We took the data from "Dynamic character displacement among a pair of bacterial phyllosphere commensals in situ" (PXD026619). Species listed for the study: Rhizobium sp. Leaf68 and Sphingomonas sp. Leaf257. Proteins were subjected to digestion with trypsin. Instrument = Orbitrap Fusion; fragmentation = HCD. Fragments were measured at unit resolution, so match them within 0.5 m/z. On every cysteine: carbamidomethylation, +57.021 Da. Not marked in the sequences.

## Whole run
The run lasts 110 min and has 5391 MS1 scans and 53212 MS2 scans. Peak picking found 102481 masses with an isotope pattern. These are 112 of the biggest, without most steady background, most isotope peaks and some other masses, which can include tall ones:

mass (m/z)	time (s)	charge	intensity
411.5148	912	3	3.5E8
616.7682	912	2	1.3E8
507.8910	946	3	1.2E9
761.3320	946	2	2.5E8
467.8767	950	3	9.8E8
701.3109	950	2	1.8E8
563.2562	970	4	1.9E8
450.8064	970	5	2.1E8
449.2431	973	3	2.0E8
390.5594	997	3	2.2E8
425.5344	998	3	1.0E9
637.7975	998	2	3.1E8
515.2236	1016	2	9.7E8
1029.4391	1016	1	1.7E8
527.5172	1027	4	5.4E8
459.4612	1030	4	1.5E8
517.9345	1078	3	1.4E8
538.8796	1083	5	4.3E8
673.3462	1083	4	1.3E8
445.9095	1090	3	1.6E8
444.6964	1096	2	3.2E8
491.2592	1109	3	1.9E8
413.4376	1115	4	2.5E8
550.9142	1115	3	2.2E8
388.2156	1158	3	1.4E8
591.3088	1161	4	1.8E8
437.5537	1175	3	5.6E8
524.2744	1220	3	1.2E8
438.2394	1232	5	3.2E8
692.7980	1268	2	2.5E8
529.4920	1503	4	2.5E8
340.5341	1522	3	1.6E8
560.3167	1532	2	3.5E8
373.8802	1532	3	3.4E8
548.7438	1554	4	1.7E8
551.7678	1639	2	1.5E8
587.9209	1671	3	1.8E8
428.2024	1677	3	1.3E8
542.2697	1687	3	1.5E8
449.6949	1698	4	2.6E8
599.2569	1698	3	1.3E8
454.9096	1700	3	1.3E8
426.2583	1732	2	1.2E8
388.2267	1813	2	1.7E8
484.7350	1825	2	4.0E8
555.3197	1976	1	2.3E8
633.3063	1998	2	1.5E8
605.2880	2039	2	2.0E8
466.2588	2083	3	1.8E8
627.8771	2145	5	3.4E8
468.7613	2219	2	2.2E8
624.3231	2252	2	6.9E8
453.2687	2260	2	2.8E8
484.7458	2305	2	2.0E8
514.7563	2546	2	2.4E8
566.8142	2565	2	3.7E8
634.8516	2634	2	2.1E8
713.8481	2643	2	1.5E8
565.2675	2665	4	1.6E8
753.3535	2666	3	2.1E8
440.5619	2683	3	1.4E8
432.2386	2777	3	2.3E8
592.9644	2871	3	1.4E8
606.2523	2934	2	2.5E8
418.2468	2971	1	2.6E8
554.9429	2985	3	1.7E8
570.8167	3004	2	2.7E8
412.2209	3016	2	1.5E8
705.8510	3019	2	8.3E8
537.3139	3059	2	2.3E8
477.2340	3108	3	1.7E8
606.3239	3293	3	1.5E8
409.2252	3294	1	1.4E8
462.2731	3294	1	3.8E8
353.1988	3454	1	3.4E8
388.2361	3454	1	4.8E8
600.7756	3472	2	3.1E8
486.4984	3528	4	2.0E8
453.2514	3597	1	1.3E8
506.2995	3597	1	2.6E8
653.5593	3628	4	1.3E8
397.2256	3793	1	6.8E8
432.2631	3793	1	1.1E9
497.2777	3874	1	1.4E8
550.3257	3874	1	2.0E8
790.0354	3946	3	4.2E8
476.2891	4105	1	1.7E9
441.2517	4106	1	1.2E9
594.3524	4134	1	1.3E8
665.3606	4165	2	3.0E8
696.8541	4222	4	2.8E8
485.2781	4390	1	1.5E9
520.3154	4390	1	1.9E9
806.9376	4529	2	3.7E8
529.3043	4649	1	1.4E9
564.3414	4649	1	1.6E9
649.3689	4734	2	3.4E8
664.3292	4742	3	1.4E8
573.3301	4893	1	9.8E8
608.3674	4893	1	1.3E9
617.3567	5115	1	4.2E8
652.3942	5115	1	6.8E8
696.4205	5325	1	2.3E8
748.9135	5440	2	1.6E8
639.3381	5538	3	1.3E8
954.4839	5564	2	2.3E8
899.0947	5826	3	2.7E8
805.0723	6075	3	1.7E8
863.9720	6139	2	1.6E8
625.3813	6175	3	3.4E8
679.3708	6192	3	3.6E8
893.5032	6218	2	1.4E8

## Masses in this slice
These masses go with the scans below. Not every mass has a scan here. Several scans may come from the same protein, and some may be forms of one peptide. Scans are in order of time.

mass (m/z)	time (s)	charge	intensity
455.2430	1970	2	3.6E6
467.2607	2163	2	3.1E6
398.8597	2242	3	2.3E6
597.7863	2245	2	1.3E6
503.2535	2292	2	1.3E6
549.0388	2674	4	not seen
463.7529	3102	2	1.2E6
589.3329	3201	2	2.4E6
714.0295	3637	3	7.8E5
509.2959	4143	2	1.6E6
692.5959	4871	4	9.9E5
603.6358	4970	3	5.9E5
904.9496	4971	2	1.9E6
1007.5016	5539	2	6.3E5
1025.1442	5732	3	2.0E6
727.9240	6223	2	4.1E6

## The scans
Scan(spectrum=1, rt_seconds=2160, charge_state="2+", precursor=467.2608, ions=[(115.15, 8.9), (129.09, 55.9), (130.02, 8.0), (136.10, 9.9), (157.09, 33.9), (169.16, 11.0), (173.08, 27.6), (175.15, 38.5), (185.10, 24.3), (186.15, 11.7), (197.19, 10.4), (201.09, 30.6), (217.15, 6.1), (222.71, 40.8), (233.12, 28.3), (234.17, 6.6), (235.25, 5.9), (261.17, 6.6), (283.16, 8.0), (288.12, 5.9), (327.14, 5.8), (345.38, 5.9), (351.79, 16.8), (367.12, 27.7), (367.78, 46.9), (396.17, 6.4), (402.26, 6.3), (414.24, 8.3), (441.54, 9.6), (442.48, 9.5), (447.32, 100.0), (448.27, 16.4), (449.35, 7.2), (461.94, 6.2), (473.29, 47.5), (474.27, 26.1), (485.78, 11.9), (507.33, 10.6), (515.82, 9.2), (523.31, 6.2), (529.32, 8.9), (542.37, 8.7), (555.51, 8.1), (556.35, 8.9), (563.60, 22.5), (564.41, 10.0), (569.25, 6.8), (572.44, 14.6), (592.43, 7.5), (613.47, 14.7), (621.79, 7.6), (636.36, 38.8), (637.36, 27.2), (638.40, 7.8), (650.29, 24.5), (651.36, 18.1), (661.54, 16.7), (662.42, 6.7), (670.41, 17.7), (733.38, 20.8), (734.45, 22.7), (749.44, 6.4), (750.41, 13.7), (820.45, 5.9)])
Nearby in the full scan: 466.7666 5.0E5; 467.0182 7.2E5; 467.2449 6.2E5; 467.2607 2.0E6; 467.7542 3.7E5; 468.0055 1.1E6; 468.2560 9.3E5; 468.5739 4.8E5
Leading candidate: ISPYANIR (confidence 0.98)
Ion assignments: 175.15 y1 | 288.12 y2 | 402.26 y3 | 473.29 y4 | 636.36 y5 | 733.38 y6 | 820.45 y7 | 201.09 b2 | 157.09 y1-H2O | 173.08 a2 | 136.10 Y immonium

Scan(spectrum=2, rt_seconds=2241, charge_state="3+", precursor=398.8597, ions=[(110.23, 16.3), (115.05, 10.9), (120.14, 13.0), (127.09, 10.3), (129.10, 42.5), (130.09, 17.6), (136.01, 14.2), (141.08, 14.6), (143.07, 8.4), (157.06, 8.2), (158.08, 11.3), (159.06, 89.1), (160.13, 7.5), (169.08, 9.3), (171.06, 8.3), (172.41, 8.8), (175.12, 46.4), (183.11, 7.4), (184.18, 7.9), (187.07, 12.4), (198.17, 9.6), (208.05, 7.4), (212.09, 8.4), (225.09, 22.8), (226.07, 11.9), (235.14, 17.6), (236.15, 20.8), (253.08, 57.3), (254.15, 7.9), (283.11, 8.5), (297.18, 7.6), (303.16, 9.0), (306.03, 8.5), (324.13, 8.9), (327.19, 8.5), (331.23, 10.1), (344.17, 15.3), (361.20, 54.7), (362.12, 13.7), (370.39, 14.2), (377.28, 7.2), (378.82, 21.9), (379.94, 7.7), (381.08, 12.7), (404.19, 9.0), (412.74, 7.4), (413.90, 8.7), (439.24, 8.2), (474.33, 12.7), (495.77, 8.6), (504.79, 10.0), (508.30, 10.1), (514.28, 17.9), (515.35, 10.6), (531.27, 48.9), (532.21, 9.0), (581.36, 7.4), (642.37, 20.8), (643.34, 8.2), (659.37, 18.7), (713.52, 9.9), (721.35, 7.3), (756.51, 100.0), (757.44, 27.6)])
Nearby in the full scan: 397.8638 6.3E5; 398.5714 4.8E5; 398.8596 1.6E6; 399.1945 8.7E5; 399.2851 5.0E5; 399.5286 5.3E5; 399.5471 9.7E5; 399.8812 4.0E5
Leading candidate: DADHPQGLWR (confidence 0.99)
Ion assignments: 175.12 y1 | 361.20 y2 | 474.33 y3 | 531.27 y4 | 659.37 y5 | 756.51 y6 | 378.82 y6^2 | 504.79 y8^2 | 187.07 b2 | 439.24 b4 | 721.35 b7 | 158.08 y1-NH3 | 344.17 y2-NH3 | 514.28 y4-NH3 | 169.08 b2-H2O | 159.06 W immonium | 362.12 y2 M+1 | 532.21 y4 M+1 | 757.44 y6 M+1

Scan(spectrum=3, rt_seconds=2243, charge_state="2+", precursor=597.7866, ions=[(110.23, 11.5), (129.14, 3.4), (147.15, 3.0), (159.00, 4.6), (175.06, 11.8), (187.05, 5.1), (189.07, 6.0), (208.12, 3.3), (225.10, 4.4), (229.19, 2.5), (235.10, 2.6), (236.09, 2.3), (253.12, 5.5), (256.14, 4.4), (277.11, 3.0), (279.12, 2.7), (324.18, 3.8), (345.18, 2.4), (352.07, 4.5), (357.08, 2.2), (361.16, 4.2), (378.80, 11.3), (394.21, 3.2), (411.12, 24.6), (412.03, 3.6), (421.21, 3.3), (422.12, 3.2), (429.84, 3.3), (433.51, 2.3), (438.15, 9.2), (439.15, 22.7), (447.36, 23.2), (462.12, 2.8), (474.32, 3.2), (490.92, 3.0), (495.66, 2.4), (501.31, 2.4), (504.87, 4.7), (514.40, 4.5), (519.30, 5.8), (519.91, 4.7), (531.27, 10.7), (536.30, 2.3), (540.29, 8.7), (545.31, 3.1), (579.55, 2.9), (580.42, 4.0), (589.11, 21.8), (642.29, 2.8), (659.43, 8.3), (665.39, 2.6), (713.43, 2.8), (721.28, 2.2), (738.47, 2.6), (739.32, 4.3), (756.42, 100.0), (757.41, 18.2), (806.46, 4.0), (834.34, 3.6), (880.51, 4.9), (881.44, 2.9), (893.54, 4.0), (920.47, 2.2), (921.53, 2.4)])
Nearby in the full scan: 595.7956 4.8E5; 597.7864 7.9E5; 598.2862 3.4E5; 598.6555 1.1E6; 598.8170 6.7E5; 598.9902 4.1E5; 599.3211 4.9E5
The same neutral mass as scan 2, in a different charge state and at about the same time. Recurring here: that scan's b7, y1, y2, y3, y4, y5, y6 and y6^2.
Leading candidate: DADHPQGLWR (confidence 0.99)
Ion assignments: 175.06 y1 | 361.16 y2 | 474.32 y3 | 531.27 y4 | 659.43 y5 | 756.42 y6 | 378.80 y6^2 | 893.54 y7 | 447.36 y7^2 | 540.29 y9^2 | 187.05 b2 | 439.15 b4 | 536.30 b5 | 721.28 b7 | 834.34 b8 | 642.29 y5-NH3 | 421.21 b4-H2O | 411.12 a4 | 589.11 precursor-H2O^2 | 110.23 H immonium | 757.41 y6 M+1

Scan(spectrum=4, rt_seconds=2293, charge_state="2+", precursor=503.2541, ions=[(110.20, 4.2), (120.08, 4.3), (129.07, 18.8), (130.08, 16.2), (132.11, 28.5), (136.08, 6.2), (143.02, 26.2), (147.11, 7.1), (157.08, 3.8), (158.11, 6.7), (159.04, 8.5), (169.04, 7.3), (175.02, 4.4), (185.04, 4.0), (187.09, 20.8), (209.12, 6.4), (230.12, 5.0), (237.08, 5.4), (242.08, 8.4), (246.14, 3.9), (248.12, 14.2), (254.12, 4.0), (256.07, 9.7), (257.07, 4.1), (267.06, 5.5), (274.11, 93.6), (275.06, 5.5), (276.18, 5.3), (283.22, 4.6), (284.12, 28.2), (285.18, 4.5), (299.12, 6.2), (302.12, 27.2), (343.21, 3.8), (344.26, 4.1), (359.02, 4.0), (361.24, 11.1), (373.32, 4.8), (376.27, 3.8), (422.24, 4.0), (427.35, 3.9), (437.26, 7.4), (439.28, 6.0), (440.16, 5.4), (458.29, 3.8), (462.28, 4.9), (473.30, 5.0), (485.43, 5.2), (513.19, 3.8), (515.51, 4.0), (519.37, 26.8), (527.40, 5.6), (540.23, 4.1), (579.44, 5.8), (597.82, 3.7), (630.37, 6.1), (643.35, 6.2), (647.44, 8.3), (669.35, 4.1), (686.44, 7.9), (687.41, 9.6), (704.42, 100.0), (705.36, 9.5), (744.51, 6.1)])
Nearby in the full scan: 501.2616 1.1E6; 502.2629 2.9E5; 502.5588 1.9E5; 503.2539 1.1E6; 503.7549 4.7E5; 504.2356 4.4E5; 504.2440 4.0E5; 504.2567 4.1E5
Leading candidate: DWGQGTLTK (confidence 0.99)
Ion assignments: 147.11 y1 | 248.12 y2 | 361.24 y3 | 462.28 y4 | 519.37 y5 | 647.44 y6 | 704.42 y7 | 302.12 b2 | 129.07 y1-H2O | 230.12 y2-H2O | 343.21 y3-H2O | 630.37 y6-NH3 | 686.44 y7-H2O | 687.41 y7-NH3 | 284.12 b2-H2O | 274.11 a2 | 159.04 W immonium | 705.36 y7 M+1

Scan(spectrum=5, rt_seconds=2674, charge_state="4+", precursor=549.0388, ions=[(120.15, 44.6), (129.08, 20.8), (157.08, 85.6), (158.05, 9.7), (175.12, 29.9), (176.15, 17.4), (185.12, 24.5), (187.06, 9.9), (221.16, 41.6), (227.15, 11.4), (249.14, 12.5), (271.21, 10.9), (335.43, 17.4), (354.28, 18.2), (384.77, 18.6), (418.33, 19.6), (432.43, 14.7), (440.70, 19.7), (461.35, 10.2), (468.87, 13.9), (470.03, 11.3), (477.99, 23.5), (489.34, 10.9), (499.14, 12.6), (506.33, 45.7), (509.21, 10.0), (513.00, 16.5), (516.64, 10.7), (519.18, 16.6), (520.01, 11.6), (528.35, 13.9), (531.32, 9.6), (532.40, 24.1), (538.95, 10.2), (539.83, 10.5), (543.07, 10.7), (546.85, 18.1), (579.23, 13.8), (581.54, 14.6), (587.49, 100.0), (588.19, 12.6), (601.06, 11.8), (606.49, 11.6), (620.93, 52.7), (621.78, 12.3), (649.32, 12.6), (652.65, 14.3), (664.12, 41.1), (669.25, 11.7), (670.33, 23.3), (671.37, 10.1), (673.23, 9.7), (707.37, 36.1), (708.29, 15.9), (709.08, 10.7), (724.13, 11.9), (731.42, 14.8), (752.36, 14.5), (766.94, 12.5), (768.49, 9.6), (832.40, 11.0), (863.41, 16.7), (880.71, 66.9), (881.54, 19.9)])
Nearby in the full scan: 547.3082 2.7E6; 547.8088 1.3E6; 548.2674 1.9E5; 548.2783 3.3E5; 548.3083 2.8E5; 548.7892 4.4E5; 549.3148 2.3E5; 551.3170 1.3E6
Leading candidate: ALFTPTDRQAVEGVSTTKDR with an M+1 precursor (confidence 0.98)
Ion assignments: 175.12 y1 | 418.33 y3 | 519.18 y4 | 707.37 y6 | 863.41 y8 | 724.13 y13^2 | 832.40 y15^2 | 880.71 y16^2 | 587.49 y16^3 | 620.93 y17^3 | 185.12 b2 | 601.06 b11^2 | 157.08 a2 or y1-H2O | 120.15 F immonium | 708.29 y6 M+1

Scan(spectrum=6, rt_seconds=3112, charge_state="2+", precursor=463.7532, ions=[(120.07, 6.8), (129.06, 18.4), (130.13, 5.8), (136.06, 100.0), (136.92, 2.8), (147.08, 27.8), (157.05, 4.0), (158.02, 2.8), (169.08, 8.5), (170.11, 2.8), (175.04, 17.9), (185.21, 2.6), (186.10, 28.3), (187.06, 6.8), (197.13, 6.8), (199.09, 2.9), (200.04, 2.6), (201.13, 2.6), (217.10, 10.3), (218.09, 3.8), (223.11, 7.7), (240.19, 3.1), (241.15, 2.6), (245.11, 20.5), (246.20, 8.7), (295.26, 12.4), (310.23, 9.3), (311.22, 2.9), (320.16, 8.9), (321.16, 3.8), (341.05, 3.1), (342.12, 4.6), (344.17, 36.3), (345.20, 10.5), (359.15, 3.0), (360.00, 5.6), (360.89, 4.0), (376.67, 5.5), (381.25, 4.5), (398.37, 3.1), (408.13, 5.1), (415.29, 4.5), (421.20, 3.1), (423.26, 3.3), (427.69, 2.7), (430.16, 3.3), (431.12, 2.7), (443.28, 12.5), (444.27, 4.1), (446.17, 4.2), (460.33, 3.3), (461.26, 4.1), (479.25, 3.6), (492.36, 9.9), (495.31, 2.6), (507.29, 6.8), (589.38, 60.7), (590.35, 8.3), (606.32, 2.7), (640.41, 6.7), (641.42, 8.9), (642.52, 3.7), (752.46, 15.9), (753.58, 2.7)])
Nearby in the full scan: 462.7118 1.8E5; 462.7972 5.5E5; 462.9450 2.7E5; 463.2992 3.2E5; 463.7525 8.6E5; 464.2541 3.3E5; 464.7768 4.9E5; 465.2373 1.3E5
Leading candidate: SSYPFVVK (confidence 0.95)
Ion assignments: 246.20 y2 | 492.36 y4 | 589.38 y5 | 295.26 y5^2 | 752.46 y6 | 175.04 b2 | 129.06 y1-H2O | 157.05 b2-H2O | 320.16 b3-H2O | 310.23 a3 | 147.08 y1 or a2 | 120.07 F immonium | 136.06 Y immonium | 590.35 y5 M+1 | 753.58 y6 M+1

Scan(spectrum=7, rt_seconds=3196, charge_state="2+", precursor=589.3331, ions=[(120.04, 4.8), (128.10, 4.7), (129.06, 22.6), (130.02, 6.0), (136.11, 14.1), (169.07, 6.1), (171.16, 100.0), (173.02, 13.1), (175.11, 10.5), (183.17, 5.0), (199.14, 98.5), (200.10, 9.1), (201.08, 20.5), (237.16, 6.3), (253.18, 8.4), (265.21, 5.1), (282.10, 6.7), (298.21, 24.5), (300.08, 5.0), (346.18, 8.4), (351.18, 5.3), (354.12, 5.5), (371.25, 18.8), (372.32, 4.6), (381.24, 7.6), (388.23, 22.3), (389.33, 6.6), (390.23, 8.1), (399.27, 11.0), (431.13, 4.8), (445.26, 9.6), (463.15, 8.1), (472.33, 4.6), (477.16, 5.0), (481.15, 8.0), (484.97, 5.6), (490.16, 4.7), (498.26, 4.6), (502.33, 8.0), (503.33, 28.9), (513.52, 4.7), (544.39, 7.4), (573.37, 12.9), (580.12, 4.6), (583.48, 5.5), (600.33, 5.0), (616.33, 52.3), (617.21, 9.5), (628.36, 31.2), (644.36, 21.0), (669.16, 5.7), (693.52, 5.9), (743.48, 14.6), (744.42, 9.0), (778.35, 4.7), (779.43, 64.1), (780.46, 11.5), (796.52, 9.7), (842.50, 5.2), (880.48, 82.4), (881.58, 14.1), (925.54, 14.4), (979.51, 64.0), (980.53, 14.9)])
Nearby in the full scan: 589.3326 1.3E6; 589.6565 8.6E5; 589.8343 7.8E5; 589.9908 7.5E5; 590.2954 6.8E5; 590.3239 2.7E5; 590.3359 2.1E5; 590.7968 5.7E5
Leading candidate: VVVTYIDNVR (confidence 0.99)
Ion assignments: 175.11 y1 | 388.23 y3 | 503.33 y4 | 616.33 y5 | 779.43 y6 | 390.23 y6^2 | 880.48 y7 | 979.51 y8 | 199.14 b2 | 298.21 b3 | 399.27 b4 | 381.24 b4-H2O | 544.39 b5-H2O | 171.16 a2 | 371.25 a4 | 136.11 Y immonium | 389.33 y3 M+1 | 617.21 y5 M+1 | 780.46 y6 M+1 | 881.58 y7 M+1 | 980.53 y8 M+1

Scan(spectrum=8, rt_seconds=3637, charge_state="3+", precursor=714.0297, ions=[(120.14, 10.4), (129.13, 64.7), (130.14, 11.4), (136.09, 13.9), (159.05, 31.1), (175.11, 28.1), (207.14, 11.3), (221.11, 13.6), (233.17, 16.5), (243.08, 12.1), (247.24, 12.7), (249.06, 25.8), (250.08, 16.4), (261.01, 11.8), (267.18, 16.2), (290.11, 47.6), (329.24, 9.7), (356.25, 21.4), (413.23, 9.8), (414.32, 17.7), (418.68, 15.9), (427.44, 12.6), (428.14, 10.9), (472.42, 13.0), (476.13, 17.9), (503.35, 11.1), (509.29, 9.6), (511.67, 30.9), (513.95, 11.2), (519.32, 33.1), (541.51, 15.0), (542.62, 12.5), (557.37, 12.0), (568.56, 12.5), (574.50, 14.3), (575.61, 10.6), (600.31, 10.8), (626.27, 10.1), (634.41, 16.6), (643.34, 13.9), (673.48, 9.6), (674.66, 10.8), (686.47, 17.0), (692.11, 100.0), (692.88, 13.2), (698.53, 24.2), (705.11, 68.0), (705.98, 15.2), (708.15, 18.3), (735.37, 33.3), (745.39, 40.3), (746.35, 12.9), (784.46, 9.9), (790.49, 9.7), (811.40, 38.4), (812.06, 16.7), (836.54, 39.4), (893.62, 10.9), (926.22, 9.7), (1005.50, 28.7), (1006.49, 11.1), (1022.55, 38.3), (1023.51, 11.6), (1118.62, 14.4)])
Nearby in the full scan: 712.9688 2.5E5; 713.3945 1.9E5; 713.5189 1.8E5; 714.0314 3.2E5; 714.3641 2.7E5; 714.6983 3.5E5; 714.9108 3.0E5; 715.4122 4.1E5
Leading candidate: KGVAYPEPYIWTTTKDDR (confidence 0.99)
Ion assignments: 175.11 y1 | 290.11 y2 | 634.41 y5 | 735.37 y6 | 836.54 y7 | 418.68 y7^2 | 1022.55 y8 | 511.67 y8^2 | 568.56 y9^2 | 698.53 y11^2 | 811.40 y13^2 | 356.25 b4 | 519.32 b5 | 745.39 b7 | 1005.50 b9 | 503.35 b9^2 | 1118.62 b10 | 926.22 b16^2 | 267.18 b3-H2O or y4^2 | 708.15 precursor-H2O^3 | 136.09 Y immonium | 159.05 W immonium | 746.35 b7 M+1 | 1023.51 y8 M+1

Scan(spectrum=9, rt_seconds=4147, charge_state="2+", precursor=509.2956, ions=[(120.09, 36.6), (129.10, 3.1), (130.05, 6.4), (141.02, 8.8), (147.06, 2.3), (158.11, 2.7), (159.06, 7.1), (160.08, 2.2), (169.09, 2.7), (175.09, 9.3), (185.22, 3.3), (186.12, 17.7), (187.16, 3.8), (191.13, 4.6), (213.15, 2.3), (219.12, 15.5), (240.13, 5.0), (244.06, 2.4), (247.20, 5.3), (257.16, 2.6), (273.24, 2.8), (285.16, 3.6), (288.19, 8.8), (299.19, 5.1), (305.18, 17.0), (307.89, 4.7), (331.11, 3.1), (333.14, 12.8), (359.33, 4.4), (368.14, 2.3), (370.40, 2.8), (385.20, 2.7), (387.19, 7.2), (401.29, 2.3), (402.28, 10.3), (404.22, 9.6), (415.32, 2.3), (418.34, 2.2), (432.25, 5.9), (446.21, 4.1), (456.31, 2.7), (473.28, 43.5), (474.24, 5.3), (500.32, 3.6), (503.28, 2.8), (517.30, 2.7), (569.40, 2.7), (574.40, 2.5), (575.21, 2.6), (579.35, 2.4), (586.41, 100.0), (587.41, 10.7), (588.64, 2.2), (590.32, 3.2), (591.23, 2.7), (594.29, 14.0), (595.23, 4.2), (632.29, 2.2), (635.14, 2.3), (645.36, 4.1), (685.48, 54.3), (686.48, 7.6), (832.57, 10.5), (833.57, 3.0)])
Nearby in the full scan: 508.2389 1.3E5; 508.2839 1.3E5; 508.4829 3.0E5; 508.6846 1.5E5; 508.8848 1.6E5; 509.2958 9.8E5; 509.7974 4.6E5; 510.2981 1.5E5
Leading candidate: GGAFVLANIR (confidence 0.99)
Ion assignments: 175.09 y1 | 288.19 y2 | 402.28 y3 | 473.28 y4 | 586.41 y5 | 685.48 y6 | 832.57 y7 | 186.12 b3 | 333.14 b4 | 432.25 b5 | 385.20 y3-NH3 | 456.31 y4-NH3 | 569.40 y5-NH3 | 305.18 a4 | 404.22 a5 | 517.30 a6 | 120.09 F immonium | 474.24 y4 M+1 | 587.41 y5 M+1 | 686.48 y6 M+1 | 833.57 y7 M+1

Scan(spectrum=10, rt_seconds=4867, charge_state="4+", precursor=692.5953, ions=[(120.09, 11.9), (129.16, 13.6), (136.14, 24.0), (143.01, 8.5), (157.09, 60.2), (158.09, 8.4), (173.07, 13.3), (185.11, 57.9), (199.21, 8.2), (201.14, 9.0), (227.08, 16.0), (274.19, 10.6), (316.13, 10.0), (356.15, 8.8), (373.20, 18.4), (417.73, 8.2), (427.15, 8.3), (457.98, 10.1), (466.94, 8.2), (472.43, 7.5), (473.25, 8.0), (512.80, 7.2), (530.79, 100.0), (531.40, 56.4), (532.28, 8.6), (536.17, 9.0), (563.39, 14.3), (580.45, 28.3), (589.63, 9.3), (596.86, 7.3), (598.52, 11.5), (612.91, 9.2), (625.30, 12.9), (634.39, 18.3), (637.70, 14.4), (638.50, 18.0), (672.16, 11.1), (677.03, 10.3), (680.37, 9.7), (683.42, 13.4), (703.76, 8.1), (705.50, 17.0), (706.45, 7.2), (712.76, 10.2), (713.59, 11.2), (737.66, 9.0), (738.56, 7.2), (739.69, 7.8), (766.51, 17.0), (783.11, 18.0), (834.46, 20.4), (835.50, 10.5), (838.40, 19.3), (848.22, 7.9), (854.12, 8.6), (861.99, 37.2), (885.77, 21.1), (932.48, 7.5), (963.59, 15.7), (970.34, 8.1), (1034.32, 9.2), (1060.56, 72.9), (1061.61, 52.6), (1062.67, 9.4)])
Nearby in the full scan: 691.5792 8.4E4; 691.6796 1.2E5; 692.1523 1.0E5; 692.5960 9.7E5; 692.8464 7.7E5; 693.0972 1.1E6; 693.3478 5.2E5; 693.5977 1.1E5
Leading candidate: IAAGDSWKDEYGSIDVPEEAAFLRK (confidence 0.99)
Ion assignments: 563.39 y4 | 634.39 y5 | 705.50 y6 | 834.46 y7 | 417.73 y7^2 | 963.59 y8 | 1060.56 y9 | 530.79 y9^2 | 580.45 y10^2 | 766.51 y14^2 | 848.22 y15^2 | 1034.32 y18^2 | 861.99 y23^3 | 885.77 y24^3 | 185.11 b2 | 157.09 a2 | 120.09 F immonium | 136.14 Y immonium | 706.45 y6 M+1 | 835.50 y7 M+1 | 1061.61 y9 M+1

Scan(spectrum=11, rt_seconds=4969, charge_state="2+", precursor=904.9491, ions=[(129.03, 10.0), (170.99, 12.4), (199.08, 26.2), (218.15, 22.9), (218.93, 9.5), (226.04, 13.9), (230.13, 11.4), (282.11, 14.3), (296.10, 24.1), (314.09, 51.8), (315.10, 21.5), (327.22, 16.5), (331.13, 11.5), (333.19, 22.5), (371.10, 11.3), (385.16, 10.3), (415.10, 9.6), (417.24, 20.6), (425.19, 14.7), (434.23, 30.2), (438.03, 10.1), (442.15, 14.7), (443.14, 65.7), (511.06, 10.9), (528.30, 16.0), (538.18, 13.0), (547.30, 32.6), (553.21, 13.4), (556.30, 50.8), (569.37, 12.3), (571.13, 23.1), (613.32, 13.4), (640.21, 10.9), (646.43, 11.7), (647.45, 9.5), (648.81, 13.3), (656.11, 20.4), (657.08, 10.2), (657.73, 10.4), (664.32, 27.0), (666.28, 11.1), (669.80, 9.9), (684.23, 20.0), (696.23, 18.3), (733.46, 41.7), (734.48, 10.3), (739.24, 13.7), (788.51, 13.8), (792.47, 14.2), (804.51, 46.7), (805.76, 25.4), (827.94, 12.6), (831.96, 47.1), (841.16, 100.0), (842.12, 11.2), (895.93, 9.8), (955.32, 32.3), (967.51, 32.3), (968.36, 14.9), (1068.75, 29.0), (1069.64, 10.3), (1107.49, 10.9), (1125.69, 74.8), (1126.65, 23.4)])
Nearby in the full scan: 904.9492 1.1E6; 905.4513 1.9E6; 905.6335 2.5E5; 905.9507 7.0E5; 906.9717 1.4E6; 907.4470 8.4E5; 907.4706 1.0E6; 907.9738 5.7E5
Leading candidate: GAPTDELGTYASVLTDAK (confidence 0.99)
Ion assignments: 218.15 y2 | 333.19 y3 | 434.23 y4 | 547.30 y5 | 646.43 y6 | 733.46 y7 | 804.51 y8 | 967.51 y9 | 1068.75 y10 | 1125.69 y11 | 792.47 y15^2 | 841.16 y16^2 | 129.03 b2 | 226.04 b3 | 327.22 b4 | 442.15 b5 | 571.13 b6 | 684.23 b7 | 417.24 y4-NH3 | 553.21 b6-H2O | 666.28 b7-H2O | 895.93 precursor-H2O^2 | 734.48 y7 M+1 | 968.36 y9 M+1 | 1069.64 y10 M+1 | 1126.65 y11 M+1

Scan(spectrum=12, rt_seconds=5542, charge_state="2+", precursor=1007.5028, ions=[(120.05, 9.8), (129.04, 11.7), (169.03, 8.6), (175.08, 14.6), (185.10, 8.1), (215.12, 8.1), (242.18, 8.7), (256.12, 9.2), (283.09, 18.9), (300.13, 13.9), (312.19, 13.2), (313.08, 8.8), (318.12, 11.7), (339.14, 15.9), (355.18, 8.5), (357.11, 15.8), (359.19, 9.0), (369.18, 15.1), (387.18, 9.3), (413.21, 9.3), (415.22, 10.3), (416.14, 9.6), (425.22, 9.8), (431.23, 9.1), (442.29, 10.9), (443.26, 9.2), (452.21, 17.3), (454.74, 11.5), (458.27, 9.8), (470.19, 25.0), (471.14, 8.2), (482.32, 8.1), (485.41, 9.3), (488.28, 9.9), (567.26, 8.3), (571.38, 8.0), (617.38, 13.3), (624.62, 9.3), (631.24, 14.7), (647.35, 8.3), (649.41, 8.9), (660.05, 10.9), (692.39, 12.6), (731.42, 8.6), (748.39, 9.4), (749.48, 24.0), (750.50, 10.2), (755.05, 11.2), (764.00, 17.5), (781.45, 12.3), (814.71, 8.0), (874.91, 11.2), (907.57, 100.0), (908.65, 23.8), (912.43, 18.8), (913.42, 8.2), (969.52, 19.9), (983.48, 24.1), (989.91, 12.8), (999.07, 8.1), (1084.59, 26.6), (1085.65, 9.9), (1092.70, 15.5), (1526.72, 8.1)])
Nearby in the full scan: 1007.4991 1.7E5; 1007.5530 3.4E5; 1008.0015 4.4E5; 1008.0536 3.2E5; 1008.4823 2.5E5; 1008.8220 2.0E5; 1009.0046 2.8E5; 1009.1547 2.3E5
Leading candidate: LDGTTPTLMTAYGGFEIAR (confidence 0.99)
Ion assignments: 175.08 y1 | 692.39 y6 | 749.48 y7 | 912.43 y8 | 983.48 y9 | 1084.59 y10 | 764.00 y14^2 | 814.71 y15^2 | 387.18 b4 | 617.38 y5-H2O | 731.42 y7-H2O | 369.18 b4-H2O | 470.19 b5-H2O | 567.26 b6-H2O | 781.45 b8-H2O | 359.19 y3 or a4 | 488.28 b5 or y4 | 1526.72 y14 or b15 | 120.05 F immonium | 471.14 b5-H2O M+1 | 750.50 y7 M+1 | 913.42 y8 M+1 | 1085.65 y10 M+1

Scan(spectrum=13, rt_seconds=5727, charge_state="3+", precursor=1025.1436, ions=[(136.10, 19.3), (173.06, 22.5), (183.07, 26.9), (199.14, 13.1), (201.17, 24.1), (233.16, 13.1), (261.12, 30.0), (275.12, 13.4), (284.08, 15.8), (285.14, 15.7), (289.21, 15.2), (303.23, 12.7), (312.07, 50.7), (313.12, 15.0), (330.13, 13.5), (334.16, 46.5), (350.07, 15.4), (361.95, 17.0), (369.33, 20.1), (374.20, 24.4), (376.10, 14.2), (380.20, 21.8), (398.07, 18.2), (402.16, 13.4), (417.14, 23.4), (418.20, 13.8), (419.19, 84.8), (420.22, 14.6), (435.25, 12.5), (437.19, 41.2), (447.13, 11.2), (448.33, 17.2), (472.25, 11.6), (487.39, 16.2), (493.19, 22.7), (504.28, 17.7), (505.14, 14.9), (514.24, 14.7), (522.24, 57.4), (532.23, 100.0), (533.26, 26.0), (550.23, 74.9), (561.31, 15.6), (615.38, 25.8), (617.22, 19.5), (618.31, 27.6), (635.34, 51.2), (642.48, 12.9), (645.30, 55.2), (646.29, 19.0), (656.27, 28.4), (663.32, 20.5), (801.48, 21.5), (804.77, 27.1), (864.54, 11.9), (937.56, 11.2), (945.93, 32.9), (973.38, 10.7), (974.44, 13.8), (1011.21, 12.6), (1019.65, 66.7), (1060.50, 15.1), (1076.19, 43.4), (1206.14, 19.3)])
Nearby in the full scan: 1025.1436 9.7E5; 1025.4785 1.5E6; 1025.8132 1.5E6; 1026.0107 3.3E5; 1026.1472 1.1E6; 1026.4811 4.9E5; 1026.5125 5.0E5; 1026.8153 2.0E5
Leading candidate: LSEYGIPYLFYEDTAGGHSGDADIAQGAR (confidence 0.98)
Ion assignments: 303.23 y3 | 615.38 y6 | 801.48 y8 | 973.38 y10 | 487.39 y10^2 | 1060.50 y11 | 656.27 y14^2 | 864.54 y18^2 | 945.93 y19^2 | 1019.65 y20^2 | 1076.19 y21^2 | 1206.14 y23^2 | 201.17 b2 | 330.13 b3 | 493.19 b4 | 550.23 b5 | 663.32 b6 | 183.07 b2-H2O | 312.07 b3-H2O | 532.23 b5-H2O | 645.30 b6-H2O | 173.06 a2 | 635.34 a6 | 136.10 Y immonium | 533.26 b5-H2O M+1 | 646.29 b6-H2O M+1

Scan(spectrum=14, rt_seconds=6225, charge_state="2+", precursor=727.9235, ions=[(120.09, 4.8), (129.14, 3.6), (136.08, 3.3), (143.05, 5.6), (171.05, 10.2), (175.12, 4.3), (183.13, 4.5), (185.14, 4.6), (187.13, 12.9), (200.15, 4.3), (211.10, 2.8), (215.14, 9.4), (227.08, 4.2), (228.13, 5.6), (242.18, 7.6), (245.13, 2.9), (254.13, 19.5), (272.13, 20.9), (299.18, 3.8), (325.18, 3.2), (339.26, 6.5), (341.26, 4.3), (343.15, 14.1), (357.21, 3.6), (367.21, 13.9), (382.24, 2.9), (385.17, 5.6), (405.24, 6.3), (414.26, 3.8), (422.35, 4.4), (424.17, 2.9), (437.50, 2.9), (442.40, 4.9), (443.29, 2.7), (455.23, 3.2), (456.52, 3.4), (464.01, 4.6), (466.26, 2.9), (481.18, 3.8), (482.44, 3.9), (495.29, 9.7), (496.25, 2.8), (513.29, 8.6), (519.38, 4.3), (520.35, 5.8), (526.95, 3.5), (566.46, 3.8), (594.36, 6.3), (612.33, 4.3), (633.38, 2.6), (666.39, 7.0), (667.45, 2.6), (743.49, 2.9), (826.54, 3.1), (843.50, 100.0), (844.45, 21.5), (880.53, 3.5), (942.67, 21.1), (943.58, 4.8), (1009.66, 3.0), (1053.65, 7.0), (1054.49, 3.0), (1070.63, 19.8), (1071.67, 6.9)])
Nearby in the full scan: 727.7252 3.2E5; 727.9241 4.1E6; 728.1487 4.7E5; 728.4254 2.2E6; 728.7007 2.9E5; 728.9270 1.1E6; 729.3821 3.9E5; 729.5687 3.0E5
Leading candidate: AVTIQVPLLDMVR (confidence 0.99)
Ion assignments: 175.12 y1 | 405.24 y3 | 520.35 y4 | 633.38 y5 | 843.50 y7 | 942.67 y8 | 1070.63 y9 | 171.05 b2 | 272.13 b3 | 385.17 b4 | 513.29 b5 | 612.33 b6 | 826.54 y7-NH3 | 1053.65 y9-NH3 | 254.13 b3-H2O | 367.21 b4-H2O | 495.29 b5-H2O | 594.36 b6-H2O | 143.05 a2 | 357.21 a4 | 844.45 y7 M+1 | 943.58 y8 M+1 | 1054.49 y9-NH3 M+1 | 1071.67 y9 M+1

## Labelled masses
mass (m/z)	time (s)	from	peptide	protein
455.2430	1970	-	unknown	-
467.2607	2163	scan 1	ISPYANIR	Prolyl oligopeptidase family serine peptidase (A0ABU5LKW2)
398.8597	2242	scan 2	DADHPQGLWR	Prolyl oligopeptidase family serine peptidase (A0ABU5LKW2)
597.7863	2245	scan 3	DADHPQGLWR	Prolyl oligopeptidase family serine peptidase (A0ABU5LKW2)
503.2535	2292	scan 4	DWGQGTLTK	Prolyl oligopeptidase family serine peptidase (A0ABU5LKW2)
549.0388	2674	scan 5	ALFTPTDRQAVEGVSTTKDR with an M+1 precursor	Prolyl oligopeptidase family serine peptidase (A0ABU5LKW2)
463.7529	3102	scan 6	SSYPFVVK	Prolyl oligopeptidase family serine peptidase (A0ABU5LKW2)
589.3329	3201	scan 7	VVVTYIDNVR	Prolyl oligopeptidase family serine peptidase (A0ABU5LKW2)
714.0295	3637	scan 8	KGVAYPEPYIWTTTKDDR	Prolyl oligopeptidase family serine peptidase (A0ABU5LKW2)
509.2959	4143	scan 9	GGAFVLANIR	Prolyl oligopeptidase family serine peptidase (A0ABU5LKW2)
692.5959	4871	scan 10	IAAGDSWKDEYGSIDVPEEAAFLRK	Prolyl oligopeptidase family serine peptidase (A0ABU5LKW2)
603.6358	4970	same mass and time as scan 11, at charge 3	GAPTDELGTYASVLTDAK	Prolyl oligopeptidase family serine peptidase (A0ABU5LKW2)
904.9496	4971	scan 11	GAPTDELGTYASVLTDAK	Prolyl oligopeptidase family serine peptidase (A0ABU5LKW2)
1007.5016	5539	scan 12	LDGTTPTLMTAYGGFEIAR	Prolyl oligopeptidase family serine peptidase (A0ABU5LKW2)
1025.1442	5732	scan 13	LSEYGIPYLFYEDTAGGHSGDADIAQGAR	Prolyl oligopeptidase family serine peptidase (A0ABU5LKW2)
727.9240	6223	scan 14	AVTIQVPLLDMVR	Prolyl oligopeptidase family serine peptidase (A0ABU5LKW2)

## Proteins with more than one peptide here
- Scans 1, 2, 3, 4, 5, 6, 7, 8, 9, 10, 11, 12, 13 and 14: 13 peptides of Prolyl oligopeptidase family serine peptidase (N4G62_00845, A0ABU5LKW2, Sphingomonas sanguinis). These scans cover residues 100-109, 206-222, 239-256, 335-364, 468-486, 502-511, 579-591, 595-645 and 658-686 of its 705 residues.